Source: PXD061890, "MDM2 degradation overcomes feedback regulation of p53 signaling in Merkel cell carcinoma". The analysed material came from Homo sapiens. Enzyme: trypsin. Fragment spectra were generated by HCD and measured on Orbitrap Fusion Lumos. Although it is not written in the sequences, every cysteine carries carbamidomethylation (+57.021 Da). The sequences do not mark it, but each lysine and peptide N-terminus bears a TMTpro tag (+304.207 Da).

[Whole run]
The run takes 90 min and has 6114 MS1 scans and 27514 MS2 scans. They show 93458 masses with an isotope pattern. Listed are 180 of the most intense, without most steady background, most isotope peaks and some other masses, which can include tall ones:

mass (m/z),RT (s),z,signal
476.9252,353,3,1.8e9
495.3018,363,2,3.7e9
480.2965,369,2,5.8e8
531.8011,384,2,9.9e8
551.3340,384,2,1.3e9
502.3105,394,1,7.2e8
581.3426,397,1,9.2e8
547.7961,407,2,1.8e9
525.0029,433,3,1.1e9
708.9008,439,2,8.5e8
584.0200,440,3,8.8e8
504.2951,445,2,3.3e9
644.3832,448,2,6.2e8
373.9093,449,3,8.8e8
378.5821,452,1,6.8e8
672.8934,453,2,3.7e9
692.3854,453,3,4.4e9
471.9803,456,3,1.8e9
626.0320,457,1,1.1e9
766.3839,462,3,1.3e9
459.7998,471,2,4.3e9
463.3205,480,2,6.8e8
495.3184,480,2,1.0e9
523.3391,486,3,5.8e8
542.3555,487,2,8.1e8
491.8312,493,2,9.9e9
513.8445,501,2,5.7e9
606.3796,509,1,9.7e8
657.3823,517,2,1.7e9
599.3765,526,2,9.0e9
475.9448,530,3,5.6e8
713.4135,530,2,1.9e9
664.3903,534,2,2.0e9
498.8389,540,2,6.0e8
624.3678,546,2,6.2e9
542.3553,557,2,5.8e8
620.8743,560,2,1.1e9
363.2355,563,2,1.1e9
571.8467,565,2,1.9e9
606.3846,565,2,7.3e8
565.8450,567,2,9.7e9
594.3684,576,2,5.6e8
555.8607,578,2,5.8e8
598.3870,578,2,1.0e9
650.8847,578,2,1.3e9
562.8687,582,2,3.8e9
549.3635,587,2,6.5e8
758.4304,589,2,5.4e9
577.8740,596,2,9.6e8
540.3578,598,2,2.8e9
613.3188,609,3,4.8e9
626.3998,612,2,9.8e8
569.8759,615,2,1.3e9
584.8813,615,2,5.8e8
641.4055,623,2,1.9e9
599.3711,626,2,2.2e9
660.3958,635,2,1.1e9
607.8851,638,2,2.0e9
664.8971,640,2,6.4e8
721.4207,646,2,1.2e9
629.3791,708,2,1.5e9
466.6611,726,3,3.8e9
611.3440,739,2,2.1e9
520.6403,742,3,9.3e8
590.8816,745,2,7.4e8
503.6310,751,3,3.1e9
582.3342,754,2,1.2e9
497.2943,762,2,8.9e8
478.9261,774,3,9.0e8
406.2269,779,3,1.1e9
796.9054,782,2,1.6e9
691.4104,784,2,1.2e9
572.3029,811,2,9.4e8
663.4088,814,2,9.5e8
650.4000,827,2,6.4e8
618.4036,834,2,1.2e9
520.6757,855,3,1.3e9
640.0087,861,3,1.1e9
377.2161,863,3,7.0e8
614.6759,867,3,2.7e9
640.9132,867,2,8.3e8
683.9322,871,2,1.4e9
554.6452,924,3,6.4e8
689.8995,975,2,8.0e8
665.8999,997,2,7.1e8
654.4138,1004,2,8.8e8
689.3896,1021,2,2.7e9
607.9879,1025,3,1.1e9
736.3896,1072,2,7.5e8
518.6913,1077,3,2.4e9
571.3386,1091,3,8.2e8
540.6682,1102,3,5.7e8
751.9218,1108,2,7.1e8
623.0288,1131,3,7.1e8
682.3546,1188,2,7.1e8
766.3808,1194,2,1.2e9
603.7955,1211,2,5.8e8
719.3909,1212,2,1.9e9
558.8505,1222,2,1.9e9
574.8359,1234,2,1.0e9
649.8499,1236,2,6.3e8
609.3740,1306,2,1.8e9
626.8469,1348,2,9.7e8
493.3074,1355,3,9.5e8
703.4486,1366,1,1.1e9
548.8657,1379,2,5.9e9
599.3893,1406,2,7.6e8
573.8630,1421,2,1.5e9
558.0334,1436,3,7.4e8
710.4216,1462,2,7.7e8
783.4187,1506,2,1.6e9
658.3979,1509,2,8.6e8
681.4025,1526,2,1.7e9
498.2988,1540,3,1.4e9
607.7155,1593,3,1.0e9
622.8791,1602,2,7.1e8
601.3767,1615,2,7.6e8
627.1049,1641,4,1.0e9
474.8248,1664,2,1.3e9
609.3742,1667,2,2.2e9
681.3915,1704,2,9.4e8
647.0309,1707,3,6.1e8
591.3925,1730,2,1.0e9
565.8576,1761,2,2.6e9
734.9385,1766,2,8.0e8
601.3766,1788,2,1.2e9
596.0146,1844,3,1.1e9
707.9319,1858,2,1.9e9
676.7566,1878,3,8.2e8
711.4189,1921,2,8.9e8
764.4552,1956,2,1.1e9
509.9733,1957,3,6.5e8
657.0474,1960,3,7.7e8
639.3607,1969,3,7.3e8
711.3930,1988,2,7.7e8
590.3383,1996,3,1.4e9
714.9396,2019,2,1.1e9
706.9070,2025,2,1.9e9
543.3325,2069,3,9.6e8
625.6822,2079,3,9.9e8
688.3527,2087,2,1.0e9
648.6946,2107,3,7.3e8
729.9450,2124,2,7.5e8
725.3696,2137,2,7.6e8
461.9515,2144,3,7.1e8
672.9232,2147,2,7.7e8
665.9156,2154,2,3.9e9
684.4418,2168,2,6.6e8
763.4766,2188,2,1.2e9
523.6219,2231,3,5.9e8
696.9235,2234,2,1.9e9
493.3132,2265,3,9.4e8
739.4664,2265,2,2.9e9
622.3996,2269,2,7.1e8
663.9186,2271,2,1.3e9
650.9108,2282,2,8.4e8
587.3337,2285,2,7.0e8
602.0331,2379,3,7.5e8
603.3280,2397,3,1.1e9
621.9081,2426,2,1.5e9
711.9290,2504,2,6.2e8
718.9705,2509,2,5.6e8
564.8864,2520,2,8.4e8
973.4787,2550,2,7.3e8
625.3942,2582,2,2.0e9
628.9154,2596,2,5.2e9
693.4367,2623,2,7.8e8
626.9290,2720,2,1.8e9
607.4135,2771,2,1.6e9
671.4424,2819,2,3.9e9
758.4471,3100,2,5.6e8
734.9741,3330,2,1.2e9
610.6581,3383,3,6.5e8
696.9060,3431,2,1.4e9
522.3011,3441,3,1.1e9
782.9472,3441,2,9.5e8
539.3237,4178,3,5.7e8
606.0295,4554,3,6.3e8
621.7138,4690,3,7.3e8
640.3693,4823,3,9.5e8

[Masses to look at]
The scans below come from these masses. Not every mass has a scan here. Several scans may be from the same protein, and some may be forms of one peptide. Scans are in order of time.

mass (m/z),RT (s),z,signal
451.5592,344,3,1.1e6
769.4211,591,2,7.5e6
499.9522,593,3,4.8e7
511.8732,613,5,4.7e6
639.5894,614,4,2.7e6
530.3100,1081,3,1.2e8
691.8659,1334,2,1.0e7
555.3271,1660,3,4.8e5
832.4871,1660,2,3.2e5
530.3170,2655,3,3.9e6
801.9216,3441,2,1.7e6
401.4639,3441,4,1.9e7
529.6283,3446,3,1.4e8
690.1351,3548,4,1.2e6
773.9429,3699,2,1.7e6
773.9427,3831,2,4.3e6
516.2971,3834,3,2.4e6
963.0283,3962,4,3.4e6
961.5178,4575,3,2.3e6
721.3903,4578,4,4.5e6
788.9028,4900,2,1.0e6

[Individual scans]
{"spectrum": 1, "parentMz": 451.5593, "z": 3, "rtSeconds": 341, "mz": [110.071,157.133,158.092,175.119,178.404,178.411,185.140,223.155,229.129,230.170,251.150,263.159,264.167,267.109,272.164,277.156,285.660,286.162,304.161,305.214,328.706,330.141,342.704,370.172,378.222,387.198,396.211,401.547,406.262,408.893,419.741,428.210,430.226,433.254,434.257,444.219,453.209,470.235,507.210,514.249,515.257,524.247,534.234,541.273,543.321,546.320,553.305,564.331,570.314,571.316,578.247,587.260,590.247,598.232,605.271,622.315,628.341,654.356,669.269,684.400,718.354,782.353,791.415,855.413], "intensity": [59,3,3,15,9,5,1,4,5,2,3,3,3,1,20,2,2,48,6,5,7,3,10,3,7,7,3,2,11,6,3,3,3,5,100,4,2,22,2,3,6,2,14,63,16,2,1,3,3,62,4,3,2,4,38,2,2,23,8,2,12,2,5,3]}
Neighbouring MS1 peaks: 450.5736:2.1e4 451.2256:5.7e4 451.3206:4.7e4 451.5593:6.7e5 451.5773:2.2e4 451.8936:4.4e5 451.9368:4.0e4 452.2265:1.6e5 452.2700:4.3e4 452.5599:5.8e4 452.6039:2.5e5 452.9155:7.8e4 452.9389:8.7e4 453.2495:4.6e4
Annotated peaks: 175.119 -> y1 +R | 304.161 -> y2 +E | 598.232 -> y4 +M(ox)M(ox) | 669.269 -> y5 +A | 782.353 -> y6 +L | 434.257 -> b1 +E | 571.316 -> b2 +H | 286.162 -> b2++ | 684.400 -> b3 +L | 342.704 -> b3++ | 378.222 -> b4++ +A | 158.092 -> y1-NH3 | 387.198 -> y3-CH4SO | 534.234 -> y4-CH4SO | 605.271 -> y5-CH4SO | 718.354 -> y6-CH4SO | 855.413 -> y7-CH4SO | 553.305 -> b2-H2O | 277.156 -> b2-H2O++ | 406.262 -> a1 | 543.321 -> a2 | 430.226 -> prec-CH4SO+++ | 223.155 -> int. HL-CO | 251.150 -> int. HL | 110.071 -> imm. H | 305.214 -> tag ion
Candidate: EHLAM(ox)M(ox)ER [confident]
Protein: Dual specificity protein kinase CLK1 (CLK1, P49759) (or a close relative)

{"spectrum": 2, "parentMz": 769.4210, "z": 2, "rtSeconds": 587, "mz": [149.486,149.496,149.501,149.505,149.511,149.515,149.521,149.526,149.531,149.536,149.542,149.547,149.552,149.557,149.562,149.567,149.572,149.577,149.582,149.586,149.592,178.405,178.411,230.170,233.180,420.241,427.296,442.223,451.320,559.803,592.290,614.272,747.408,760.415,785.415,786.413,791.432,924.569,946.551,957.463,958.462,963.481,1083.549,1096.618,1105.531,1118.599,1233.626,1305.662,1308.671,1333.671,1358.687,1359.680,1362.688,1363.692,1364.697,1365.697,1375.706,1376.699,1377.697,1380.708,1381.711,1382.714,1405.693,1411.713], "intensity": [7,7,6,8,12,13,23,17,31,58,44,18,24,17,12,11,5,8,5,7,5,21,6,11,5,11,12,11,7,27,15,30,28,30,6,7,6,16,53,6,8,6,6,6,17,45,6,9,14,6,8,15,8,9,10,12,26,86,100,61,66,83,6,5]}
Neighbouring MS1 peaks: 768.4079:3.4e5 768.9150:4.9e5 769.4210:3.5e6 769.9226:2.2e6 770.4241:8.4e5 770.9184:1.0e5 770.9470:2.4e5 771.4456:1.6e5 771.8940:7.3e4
Annotated peaks: none
Candidate: no confident match

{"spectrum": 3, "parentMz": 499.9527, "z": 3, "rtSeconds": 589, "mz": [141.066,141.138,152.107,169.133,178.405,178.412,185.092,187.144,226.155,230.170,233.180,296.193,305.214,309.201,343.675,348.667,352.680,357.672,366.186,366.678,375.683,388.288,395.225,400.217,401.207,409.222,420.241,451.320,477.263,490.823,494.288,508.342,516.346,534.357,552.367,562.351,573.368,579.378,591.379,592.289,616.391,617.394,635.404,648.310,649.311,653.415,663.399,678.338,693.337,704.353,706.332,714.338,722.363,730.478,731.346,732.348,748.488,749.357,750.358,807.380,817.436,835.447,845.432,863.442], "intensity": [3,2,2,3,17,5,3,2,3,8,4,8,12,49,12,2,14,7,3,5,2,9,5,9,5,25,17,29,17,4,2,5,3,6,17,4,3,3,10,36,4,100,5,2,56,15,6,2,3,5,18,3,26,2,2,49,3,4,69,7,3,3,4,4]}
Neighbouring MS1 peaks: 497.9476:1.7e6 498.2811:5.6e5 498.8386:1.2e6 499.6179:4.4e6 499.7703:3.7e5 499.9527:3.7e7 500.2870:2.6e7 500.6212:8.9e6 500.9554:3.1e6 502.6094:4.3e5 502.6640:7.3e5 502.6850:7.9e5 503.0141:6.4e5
Annotated peaks: 451.320 -> y1 +K | 552.367 -> y2 +T | 635.404 -> y3 +T(-h2o) | 748.488 -> y4 +I | 420.241 -> b1 +D | 477.263 -> b2 +G | 592.289 -> b3 +D | 649.311 -> b4 +G | 750.358 -> b5 +T | 863.442 -> b6 +I | 534.357 -> y2-H2O | 617.394 -> y3-H2O | 309.201 -> y3-H2O++ | 730.478 -> y4-H2O | 732.348 -> b5-H2O | 845.432 -> b6-H2O | 722.363 -> a5 | 835.447 -> a6 | 185.092 -> int. T(-h2o)T | 305.214 -> tag ion
Candidate: DGDGTIT(-h2o)TK [leaning] or DGDGTITT(-h2o)K [doubtful]
Protein: Calmodulin-1 (CALM1, P0DP23)

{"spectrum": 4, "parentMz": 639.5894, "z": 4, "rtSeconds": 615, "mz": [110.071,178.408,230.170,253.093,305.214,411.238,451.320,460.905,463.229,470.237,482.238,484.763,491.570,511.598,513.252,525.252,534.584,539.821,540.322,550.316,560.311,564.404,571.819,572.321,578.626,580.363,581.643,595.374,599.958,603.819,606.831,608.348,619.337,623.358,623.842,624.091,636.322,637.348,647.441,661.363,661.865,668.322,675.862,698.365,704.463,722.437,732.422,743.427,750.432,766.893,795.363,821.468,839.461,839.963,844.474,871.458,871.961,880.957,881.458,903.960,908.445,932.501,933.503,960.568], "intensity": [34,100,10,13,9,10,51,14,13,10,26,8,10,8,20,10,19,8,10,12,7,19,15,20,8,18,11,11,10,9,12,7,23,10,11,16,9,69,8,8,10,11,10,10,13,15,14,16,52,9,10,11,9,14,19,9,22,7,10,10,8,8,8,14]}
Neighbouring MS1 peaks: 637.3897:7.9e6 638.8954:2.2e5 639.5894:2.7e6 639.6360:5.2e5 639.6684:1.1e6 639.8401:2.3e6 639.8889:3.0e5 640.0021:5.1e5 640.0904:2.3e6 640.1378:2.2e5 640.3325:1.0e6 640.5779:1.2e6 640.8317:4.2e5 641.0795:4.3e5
Annotated peaks: 451.320 -> y1 +K | 564.404 -> y2 +L | 603.819 -> y8++ | 550.316 -> b3 +SGT | 637.348 -> b4 +S | 750.432 -> b5 +I | 960.568 -> b7 +PL | 606.831 -> b9++ +HD | 647.441 -> y3-CH4SO | 704.463 -> y4-CH4SO | 571.819 -> y8-CH4SO++ | 619.337 -> b4-H2O | 732.422 -> b5-H2O | 722.437 -> a5 | 463.229 -> int. PLHD | 110.071 -> imm. H | 305.214 -> tag ion | 572.321 -> y8-CH4SO++ iso1
Candidate: SGTSIPLHDHPGM(ox)HGM(ox)LK [fairly confident]
Protein: 2-aminoethanethiol dioxygenase (ADO, Q96SZ5)

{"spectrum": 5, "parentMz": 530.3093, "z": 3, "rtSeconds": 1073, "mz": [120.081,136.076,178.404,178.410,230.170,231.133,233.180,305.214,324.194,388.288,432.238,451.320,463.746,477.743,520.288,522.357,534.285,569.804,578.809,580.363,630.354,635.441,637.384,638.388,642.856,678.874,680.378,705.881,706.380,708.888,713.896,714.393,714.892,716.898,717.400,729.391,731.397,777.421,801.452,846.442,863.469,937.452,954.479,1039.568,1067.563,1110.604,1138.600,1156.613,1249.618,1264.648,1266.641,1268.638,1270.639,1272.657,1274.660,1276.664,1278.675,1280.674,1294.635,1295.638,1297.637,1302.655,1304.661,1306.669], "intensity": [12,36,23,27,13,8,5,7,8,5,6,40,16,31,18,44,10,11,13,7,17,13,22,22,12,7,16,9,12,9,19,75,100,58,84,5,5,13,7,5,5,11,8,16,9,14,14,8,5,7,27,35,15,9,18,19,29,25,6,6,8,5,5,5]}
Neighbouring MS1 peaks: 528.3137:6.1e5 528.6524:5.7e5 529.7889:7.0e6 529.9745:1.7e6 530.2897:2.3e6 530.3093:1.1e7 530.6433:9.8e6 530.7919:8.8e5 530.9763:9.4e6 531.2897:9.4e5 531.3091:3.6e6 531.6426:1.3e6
Annotated peaks: 451.320 -> y1 +K | 522.357 -> y2 +A | 635.441 -> y3 +I | 324.194 -> b3++ +RGE | 954.479 -> b5 +FC | 477.743 -> b5++ | 1067.563 -> b6 +I | 534.285 -> b6++ | 1138.600 -> b7 +A | 569.804 -> b7++ | 1110.604 -> y7-H2O | 630.354 -> b3-NH3 | 777.421 -> b4-NH3 | 937.452 -> b5-NH3 | 1039.568 -> a6 | 120.081 -> imm. F | 305.214 -> tag ion
Candidate: RGEFCIAK [confident]
Protein: Staphylococcal nuclease domain-containing protein 1 (SND1, Q7KZF4)

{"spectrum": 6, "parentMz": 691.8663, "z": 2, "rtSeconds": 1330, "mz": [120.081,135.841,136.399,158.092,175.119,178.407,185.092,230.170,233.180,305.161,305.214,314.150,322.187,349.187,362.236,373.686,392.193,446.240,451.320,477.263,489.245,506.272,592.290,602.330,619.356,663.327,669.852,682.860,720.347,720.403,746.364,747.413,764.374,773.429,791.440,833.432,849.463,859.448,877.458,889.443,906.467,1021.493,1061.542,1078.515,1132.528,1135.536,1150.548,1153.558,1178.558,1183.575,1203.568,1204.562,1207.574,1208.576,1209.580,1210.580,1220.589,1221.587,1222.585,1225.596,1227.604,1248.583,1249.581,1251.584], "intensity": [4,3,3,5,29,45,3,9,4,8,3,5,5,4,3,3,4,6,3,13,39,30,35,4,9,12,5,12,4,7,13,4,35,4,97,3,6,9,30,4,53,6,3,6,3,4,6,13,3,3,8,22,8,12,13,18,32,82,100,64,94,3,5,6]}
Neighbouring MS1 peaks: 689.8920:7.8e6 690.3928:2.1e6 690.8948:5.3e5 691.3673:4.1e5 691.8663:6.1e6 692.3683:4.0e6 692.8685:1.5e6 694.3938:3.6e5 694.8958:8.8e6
Annotated peaks: 175.119 -> y1 +R | 322.187 -> y2 +F | 506.272 -> y4 +PS | 619.356 -> y5 +L | 720.403 -> y6 +T | 791.440 -> y7 +A | 906.467 -> y8 +D | 1021.493 -> y9 +D | 362.236 -> b1 +G | 477.263 -> b2 +D | 592.290 -> b3 +D | 663.327 -> b4 +A | 764.374 -> b5 +T | 877.458 -> b6 +L | 1061.542 -> b8 +PS | 158.092 -> y1-NH3 | 305.161 -> y2-NH3 | 392.193 -> y3-NH3 | 489.245 -> y4-NH3 | 602.330 -> y5-NH3 | 773.429 -> y7-H2O | 889.443 -> y8-NH3 | 746.364 -> b5-H2O | 859.448 -> b6-H2O | 849.463 -> a6 | 682.860 -> prec-H2O++ | 185.092 -> int. PS | 120.081 -> imm. F | 305.214 -> tag ion
Candidate: GDDATLPSFR [confident]
Protein: Rho GTPase-activating protein 18 (ARHGAP18, Q8N392)

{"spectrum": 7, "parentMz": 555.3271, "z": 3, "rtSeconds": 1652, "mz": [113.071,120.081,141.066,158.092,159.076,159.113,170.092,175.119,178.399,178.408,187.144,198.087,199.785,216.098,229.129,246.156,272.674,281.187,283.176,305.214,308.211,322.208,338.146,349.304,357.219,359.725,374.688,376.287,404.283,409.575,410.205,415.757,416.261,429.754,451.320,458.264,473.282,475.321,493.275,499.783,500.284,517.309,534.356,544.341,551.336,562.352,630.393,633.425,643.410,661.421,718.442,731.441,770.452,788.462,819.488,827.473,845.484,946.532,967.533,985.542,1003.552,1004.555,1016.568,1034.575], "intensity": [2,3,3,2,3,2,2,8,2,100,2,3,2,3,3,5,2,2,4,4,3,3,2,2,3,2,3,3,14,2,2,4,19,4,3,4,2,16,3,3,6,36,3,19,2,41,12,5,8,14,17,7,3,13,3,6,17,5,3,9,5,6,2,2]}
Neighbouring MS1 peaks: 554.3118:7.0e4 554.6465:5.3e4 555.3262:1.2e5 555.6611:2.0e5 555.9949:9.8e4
Annotated peaks: 175.119 -> y1 +R | 246.156 -> y2 +A | 416.261 -> y4 +GI | 517.309 -> y5 +T | 630.393 -> y6 +I | 731.441 -> y7 +T | 788.462 -> y8 +G | 845.484 -> y9 +G | 946.532 -> y10 +T | 1003.552 -> y11 +G | 404.283 -> b1 +V | 475.321 -> b2 +A | 562.352 -> b3 +S | 661.421 -> b4 +V | 718.442 -> b5 +G | 819.488 -> b6 +T | 1034.575 -> b9 +GGT | 158.092 -> y1-NH3 | 229.129 -> y2-NH3 | 500.284 -> y5-NH3 | 357.219 -> y7-H2O++ | 770.452 -> y8-H2O | 827.473 -> y9-H2O | 985.542 -> y11-H2O | 493.275 -> y11-H2O++ | 544.341 -> b3-H2O | 643.410 -> b4-H2O | 1016.568 -> b9-H2O | 376.287 -> a1 | 534.356 -> a3 | 633.425 -> a4 | 141.066 -> int. AS-H2O | 159.076 -> int. AS | 198.087 -> int. GTG-H2O | 216.098 -> int. GTG | 305.214 -> tag ion | 1004.555 -> y11 iso1
Candidate: VASVGTGGTITGIAR [confident]
Protein: Cystathionine beta-synthase (CBS, P35520)

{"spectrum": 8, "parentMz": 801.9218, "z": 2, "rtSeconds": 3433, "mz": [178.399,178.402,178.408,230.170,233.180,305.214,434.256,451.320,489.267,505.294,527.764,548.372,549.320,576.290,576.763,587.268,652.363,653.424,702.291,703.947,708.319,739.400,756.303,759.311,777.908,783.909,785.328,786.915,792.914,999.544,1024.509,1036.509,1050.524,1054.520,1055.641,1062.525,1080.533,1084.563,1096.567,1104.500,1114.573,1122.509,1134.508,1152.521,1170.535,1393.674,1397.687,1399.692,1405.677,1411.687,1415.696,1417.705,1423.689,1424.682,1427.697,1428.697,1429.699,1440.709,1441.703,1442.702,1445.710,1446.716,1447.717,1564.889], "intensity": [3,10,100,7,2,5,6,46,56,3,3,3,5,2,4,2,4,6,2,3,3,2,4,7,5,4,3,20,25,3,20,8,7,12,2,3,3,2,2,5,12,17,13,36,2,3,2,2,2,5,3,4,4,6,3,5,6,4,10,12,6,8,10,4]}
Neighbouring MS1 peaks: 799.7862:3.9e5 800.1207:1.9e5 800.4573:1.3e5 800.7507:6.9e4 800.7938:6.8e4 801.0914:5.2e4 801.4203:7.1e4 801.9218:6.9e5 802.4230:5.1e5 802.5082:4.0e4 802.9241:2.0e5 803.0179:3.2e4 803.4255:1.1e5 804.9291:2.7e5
Annotated peaks: 451.320 -> y1 +K | 434.256 -> b1 +E | 505.294 -> b2 +A | 652.363 -> b3 +F | 739.400 -> b4 +S | 999.544 -> b6 +LF | 1152.521 -> b7 +D(ca) | 587.268 -> y2-NH3 | 1080.533 -> y6-H2O | 576.290 -> y7-H2O++ | 1134.508 -> b7-H2O | 792.914 -> prec-H2O++ | 305.214 -> tag ion
Candidate: EAFSLFDK, carrying a calcium ion in place of two protons (+37.947 Da) at an undetermined site [fairly confident]
Protein: Calmodulin-1 (CALM1, P0DP23) (or a close relative)

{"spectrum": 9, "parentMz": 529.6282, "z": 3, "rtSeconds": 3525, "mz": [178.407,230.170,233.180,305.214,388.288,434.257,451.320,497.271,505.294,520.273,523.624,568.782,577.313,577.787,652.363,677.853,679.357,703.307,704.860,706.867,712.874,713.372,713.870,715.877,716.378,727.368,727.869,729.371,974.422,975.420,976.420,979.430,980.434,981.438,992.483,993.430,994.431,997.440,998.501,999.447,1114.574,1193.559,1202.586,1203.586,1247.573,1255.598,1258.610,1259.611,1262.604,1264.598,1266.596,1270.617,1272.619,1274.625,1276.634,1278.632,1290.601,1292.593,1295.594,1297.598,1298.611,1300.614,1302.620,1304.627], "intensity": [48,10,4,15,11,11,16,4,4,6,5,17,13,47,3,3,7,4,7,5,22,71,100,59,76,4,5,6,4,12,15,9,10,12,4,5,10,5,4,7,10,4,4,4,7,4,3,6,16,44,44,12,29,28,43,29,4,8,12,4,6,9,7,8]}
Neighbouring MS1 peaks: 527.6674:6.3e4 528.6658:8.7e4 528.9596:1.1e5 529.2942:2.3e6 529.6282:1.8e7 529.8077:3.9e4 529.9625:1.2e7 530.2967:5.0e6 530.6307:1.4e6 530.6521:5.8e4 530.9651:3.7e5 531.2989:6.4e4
Annotated peaks: none
Candidate: no peptide assigned

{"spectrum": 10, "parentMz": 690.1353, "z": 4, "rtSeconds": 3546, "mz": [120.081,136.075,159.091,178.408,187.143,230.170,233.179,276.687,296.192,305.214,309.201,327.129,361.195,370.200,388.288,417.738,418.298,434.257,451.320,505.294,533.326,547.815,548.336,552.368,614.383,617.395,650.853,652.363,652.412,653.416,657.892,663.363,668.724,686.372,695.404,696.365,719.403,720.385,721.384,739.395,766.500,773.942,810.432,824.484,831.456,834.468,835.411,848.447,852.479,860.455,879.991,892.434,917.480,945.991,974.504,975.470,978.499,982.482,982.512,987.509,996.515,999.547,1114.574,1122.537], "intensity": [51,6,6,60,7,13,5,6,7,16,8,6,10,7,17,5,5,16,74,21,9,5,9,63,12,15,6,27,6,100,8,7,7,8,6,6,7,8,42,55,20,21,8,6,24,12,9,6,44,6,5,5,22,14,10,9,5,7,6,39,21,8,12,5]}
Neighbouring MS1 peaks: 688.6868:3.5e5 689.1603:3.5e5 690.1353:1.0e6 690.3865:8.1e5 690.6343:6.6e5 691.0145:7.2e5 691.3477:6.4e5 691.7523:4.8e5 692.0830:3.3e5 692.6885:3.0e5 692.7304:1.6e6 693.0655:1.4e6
Relative to scan 8, the neutral mass is about 1154.68 Da heavier. The peaks in common include scan 8's b1, b2, b3, b4, b6 and y1.
Annotated peaks: 451.320 -> y1 +K | 552.368 -> y2 +T | 276.687 -> y2++ | 653.416 -> y3 +T | 766.500 -> y4 +I | 879.991 -> y11++ | 434.257 -> b1 +E | 505.294 -> b2 +A | 652.363 -> b3 +F | 739.395 -> b4 +S | 852.479 -> b5 +L | 999.547 -> b6 +F | 1114.574 -> b7 +D | 773.942 -> b8++ +K | 831.456 -> b9++ +D | 917.480 -> b11++ +GD | 945.991 -> b12++ +G | 996.515 -> b13++ +T | 721.384 -> b4-H2O | 834.468 -> b5-H2O | 987.509 -> b13-H2O++ | 824.484 -> a5 | 548.336 -> int. DK | 663.363 -> int. DKD | 695.404 -> int. FDK | 720.385 -> int. DKDG | 810.432 -> int. FDKD | 120.081 -> imm. F | 305.214 -> tag ion
Candidate: EAFSLFDKDGDGTITTK [confident]
Protein: Calmodulin-1 (CALM1, P0DP23)

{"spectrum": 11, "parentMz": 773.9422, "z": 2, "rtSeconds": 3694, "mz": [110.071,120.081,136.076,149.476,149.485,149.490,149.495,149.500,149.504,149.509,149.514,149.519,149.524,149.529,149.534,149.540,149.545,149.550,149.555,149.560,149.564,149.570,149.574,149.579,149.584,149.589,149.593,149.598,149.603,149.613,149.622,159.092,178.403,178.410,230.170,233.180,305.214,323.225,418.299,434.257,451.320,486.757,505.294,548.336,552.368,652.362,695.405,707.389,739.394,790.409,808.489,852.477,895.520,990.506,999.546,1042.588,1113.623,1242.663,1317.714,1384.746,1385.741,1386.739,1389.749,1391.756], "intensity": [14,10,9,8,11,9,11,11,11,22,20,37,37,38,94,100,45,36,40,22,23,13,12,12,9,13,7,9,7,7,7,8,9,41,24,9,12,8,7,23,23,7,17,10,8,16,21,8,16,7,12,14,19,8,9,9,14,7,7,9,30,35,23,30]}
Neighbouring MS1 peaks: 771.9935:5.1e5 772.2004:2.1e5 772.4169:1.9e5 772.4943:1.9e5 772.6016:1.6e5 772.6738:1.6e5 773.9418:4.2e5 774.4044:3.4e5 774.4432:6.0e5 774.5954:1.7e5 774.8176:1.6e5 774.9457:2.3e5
Relative to scan 8, the neutral mass is about 55.96 Da lighter. Recurring here: scan 8's b1, b2, b3, b4, b6 and y1.
Annotated peaks: 451.320 -> y1 +K | 548.336 -> y2 +D(-h2o) | 695.405 -> y3 +F | 808.489 -> y4 +L | 895.520 -> y5 +S | 1042.588 -> y6 +F | 1113.623 -> y7 +A | 434.257 -> b1 +E | 505.294 -> b2 +A | 652.362 -> b3 +F | 739.394 -> b4 +S | 852.477 -> b5 +L | 999.546 -> b6 +F | 120.081 -> imm. F | 305.214 -> tag ion
Candidate: EAFSLFD(-h2o)K [fairly confident]
Protein: Calmodulin-1 (CALM1, P0DP23) (or a close relative)

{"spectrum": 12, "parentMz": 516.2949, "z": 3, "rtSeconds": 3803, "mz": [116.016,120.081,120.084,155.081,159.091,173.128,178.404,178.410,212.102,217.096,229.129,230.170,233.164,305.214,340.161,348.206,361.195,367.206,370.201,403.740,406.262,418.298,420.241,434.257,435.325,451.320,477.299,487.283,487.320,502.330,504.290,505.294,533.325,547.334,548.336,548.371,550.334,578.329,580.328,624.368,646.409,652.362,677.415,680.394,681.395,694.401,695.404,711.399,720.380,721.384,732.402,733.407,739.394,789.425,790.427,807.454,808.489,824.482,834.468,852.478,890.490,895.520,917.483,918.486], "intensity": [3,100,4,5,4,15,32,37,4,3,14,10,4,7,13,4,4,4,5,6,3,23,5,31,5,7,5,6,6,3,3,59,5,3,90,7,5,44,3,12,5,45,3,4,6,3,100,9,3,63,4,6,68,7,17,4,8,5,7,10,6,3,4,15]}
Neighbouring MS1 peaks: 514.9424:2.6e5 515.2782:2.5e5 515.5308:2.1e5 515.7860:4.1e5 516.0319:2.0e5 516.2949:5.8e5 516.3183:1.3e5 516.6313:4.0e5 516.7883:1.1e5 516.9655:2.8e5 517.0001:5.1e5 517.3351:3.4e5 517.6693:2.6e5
Same neutral mass as scan 11, in a different charge state, but 2 min later. The peaks in common include that scan's b3, b4, b5, y1, y2, y3, y4 and y5.
Annotated peaks: 451.320 -> y1 +K | 548.336 -> y2 +D(-h2o) | 695.404 -> y3 +F | 348.206 -> y3++ | 808.489 -> y4 +L | 895.520 -> y5 +S | 434.257 -> b1 +E | 505.294 -> b2 +A | 652.362 -> b3 +F | 739.394 -> b4 +S | 852.478 -> b5 +L | 487.283 -> b2-H2O | 721.384 -> b4-H2O | 834.468 -> b5-H2O | 406.262 -> a1 | 477.299 -> a2 | 624.368 -> a3 | 711.399 -> a4 | 824.482 -> a5 | 120.081 -> imm. F | 305.214 -> tag ion
Candidate: EAFSLFD(-h2o)K [fairly confident]
Protein: Calmodulin-1 (CALM1, P0DP23) (or a close relative)

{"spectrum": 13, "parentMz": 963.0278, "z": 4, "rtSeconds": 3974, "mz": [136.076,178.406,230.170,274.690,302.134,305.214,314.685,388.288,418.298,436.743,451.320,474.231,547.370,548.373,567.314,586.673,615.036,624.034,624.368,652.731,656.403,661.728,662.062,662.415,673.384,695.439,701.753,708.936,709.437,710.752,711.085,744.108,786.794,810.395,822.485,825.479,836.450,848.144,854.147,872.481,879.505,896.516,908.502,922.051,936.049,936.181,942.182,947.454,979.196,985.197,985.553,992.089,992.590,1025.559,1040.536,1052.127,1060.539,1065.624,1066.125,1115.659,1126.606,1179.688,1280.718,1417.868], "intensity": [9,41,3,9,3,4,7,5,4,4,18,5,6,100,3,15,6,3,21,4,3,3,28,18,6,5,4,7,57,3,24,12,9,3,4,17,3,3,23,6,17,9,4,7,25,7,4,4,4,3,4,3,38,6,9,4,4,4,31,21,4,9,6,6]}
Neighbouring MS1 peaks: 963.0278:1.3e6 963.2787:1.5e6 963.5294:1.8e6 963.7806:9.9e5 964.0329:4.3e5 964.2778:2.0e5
Annotated peaks: 451.320 -> y1 +K | 548.373 -> y2 +P | 274.690 -> y2++ | 662.415 -> y3 +N | 825.479 -> y4 +Y | 896.516 -> y5 +A | 1025.559 -> y6 +E | 1126.606 -> y7 +T | 810.395 -> y11++ | 418.298 -> b1 +L | 656.403 -> b3 +TH | 872.481 -> b5 +TD | 436.743 -> b5++ | 1417.868 -> b7 +LK | 709.437 -> b7++ | 822.485 -> b9++ +PE | 879.505 -> b10++ +N | 586.673 -> b10+++ | 936.049 -> b11++ +I | 624.368 -> b11+++ | 992.590 -> b12++ +L | 662.062 -> b12+++ | 1066.125 -> b13++ +F | 711.085 -> b13+++ | 1115.659 -> b14++ +V | 744.108 -> b14+++ | 1179.688 -> b15++ +Q | 786.794 -> b15+++ | 1280.718 -> b17++ +SD | 854.147 -> b17+++ | 908.502 -> b18+++ +Y | 942.182 -> b19+++ +T | 985.197 -> b20+++ +E | 302.134 -> int. TEA | 567.314 -> int. PENIL | 136.076 -> imm. Y | 305.214 -> tag ion
Candidate: LTHTDLKPENILFVQSDYTEAYNPK [confident]
Protein: Dual specificity protein kinase CLK1 (CLK1, P49759)

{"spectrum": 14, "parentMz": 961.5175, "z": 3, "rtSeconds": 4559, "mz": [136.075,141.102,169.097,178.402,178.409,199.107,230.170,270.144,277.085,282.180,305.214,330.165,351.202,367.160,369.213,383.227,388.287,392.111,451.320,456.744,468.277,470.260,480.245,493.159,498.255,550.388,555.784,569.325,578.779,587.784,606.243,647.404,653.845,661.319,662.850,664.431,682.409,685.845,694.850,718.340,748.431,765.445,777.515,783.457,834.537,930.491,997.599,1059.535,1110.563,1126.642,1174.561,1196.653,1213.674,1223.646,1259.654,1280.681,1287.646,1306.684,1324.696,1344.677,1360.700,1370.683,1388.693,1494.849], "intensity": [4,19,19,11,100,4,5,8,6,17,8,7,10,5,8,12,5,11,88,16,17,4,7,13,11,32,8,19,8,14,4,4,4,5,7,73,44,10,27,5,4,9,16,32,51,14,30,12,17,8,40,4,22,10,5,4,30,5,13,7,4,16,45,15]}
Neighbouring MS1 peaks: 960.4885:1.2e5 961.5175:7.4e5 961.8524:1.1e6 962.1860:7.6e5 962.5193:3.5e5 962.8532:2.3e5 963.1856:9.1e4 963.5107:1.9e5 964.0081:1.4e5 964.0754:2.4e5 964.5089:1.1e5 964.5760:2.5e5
Annotated peaks: 451.320 -> y1 +K | 550.388 -> y2 +V | 664.431 -> y3 +N | 777.515 -> y4 +I | 834.537 -> y5 +G | 997.599 -> y6 +Y | 1126.642 -> y7 +E | 1213.674 -> y8 +S | 1494.849 -> y11 +PAL | 468.277 -> b1 +Y | 569.325 -> b2 +T | 682.409 -> b3 +L | 783.457 -> b4 +T | 930.491 -> b5 +M(ox) | 1059.535 -> b6 +E | 1174.561 -> b7 +D | 1287.646 -> b8 +L | 1388.693 -> b9 +T | 647.404 -> y3-NH3 | 1196.653 -> y8-NH3 | 765.445 -> b4-H2O | 1110.563 -> b7-CH4SO | 1223.646 -> b8-CH4SO | 1324.696 -> b9-CH4SO | 1370.683 -> b9-H2O | 1259.654 -> a8 | 1360.700 -> a9 | 141.102 -> int. PA-CO | 169.097 -> int. PA | 199.107 -> int. TP | 270.144 -> int. TPA | 277.085 -> int. M(ox)E | 282.180 -> int. PAL | 330.165 -> int. DLT | 369.213 -> int. PALS | 383.227 -> int. LTPA | 392.111 -> int. M(ox)ED | 493.159 -> int. TM(ox)ED | 498.255 -> int. PALSE | 661.319 -> int. PALSEY | 136.075 -> imm. Y | 305.214 -> tag ion
Candidate: YTLTM(ox)EDLTPALSEYGINVK [confident]
Protein: Transcription initiation factor TFIID subunit 10 (TAF10, Q12962)

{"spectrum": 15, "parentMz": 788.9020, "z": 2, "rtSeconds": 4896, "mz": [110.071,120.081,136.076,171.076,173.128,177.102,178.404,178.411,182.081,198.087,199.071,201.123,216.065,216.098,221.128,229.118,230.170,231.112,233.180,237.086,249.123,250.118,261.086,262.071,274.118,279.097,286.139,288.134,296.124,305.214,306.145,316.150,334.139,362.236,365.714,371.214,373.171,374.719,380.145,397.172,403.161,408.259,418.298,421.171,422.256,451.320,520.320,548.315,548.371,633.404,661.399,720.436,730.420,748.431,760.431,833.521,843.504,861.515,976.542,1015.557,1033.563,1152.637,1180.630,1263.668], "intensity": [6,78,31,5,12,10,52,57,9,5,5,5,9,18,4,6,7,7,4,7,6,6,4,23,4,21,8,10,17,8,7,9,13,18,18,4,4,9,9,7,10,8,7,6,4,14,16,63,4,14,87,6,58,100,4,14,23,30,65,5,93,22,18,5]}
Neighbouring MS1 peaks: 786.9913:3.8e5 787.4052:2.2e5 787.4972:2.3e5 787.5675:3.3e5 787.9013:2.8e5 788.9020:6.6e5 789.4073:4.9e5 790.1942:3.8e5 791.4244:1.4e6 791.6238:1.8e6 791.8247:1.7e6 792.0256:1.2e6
Annotated peaks: 182.081 -> y1 +Y | 296.124 -> y2 +N | 397.172 -> y3 +T | 362.236 -> b1 +G | 548.315 -> b2 +W | 661.399 -> b3 +L | 748.431 -> b4 +S | 861.515 -> b5 +I | 976.542 -> b6 +D | 1033.563 -> b7 +G | 1180.630 -> b8 +F | 279.097 -> y2-NH3 | 380.145 -> y3-NH3 | 730.420 -> b4-H2O | 843.504 -> b5-H2O | 1015.557 -> b7-H2O | 1263.668 -> b9-H2O | 520.320 -> a2 | 633.404 -> a3 | 720.436 -> a4 | 833.521 -> a5 | 1152.637 -> a8 | 173.128 -> int. LS-CO | 198.087 -> int. TN-H2O | 201.123 -> int. LS | 216.098 -> int. TN | 221.128 -> int. FT-CO | 229.118 -> int. ID | 231.112 -> int. FT-H2O | 249.123 -> int. FT | 286.139 -> int. IDG | 288.134 -> int. GFT-H2O | 306.145 -> int. GFT | 316.150 -> int. SID | 373.171 -> int. SIDG | 421.171 -> int. DGFT | 120.081 -> imm. F | 136.076 -> imm. Y | 305.214 -> tag ion
Candidate: GWLSIDGFTNY [confident]
Protein: Inactive phospholipase C-like protein 2 (PLCL2, Q9UPR0)

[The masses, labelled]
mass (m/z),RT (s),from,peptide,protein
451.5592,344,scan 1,EHLAM(ox)M(ox)ER,CLK1 (or a close relative)
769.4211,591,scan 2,unlabelled,-
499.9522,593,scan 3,DGDGTIT(-h2o)TK (site uncertain),CALM1
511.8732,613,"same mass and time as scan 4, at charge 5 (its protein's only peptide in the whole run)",SGTSIPLHDHPGM(ox)HGM(ox)LK,ADO (rests on one peptide)
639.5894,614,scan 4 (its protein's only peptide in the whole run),SGTSIPLHDHPGM(ox)HGM(ox)LK,ADO (rests on one peptide)
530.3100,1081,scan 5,RGEFCIAK,SND1
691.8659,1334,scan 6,GDDATLPSFR,ARHGAP18
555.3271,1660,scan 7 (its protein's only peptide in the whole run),VASVGTGGTITGIAR,CBS (rests on one peptide)
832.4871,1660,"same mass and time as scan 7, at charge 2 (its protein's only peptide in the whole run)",VASVGTGGTITGIAR,CBS (rests on one peptide)
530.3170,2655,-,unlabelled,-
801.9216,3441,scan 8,"EAFSLFDK plus a calcium ion in place of two protons (+37.947 Da), site not determined",CALM1 (or a close relative)
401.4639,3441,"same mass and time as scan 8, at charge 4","EAFSLFDK and a calcium ion in place of two protons (+37.947 Da), position not fixed by the fragments",CALM1 (or a close relative)
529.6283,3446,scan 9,unlabelled,-
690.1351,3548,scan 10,EAFSLFDKDGDGTITTK,CALM1
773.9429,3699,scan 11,EAFSLFD(-h2o)K,CALM1 (or a close relative)
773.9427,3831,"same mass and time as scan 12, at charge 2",EAFSLFD(-h2o)K,CALM1 (or a close relative)
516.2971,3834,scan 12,EAFSLFD(-h2o)K,CALM1 (or a close relative)
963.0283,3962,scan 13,LTHTDLKPENILFVQSDYTEAYNPK,CLK1
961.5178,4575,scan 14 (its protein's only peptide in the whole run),YTLTM(ox)EDLTPALSEYGINVK,TAF10 (rests on one peptide)
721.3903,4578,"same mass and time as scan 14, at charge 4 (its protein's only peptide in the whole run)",YTLTM(ox)EDLTPALSEYGINVK,TAF10 (rests on one peptide)
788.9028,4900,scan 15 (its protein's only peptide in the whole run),GWLSIDGFTNY,PLCL2 (rests on one peptide)

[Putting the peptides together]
- Scans 1 and 13: 2 peptides of Dual specificity protein kinase CLK1 (CLK1, P49759). These scans cover residues 284-308 and 386-393 of its 484 residues. 1 of the peptides could also come from a close relative.
- Scans 3, 8, 10, 11 and 12: 3 peptides of Calmodulin-1 (CALM1, P0DP23). These scans cover residues 15-31 of its 149 residues. 1 of the peptides could also come from a close relative.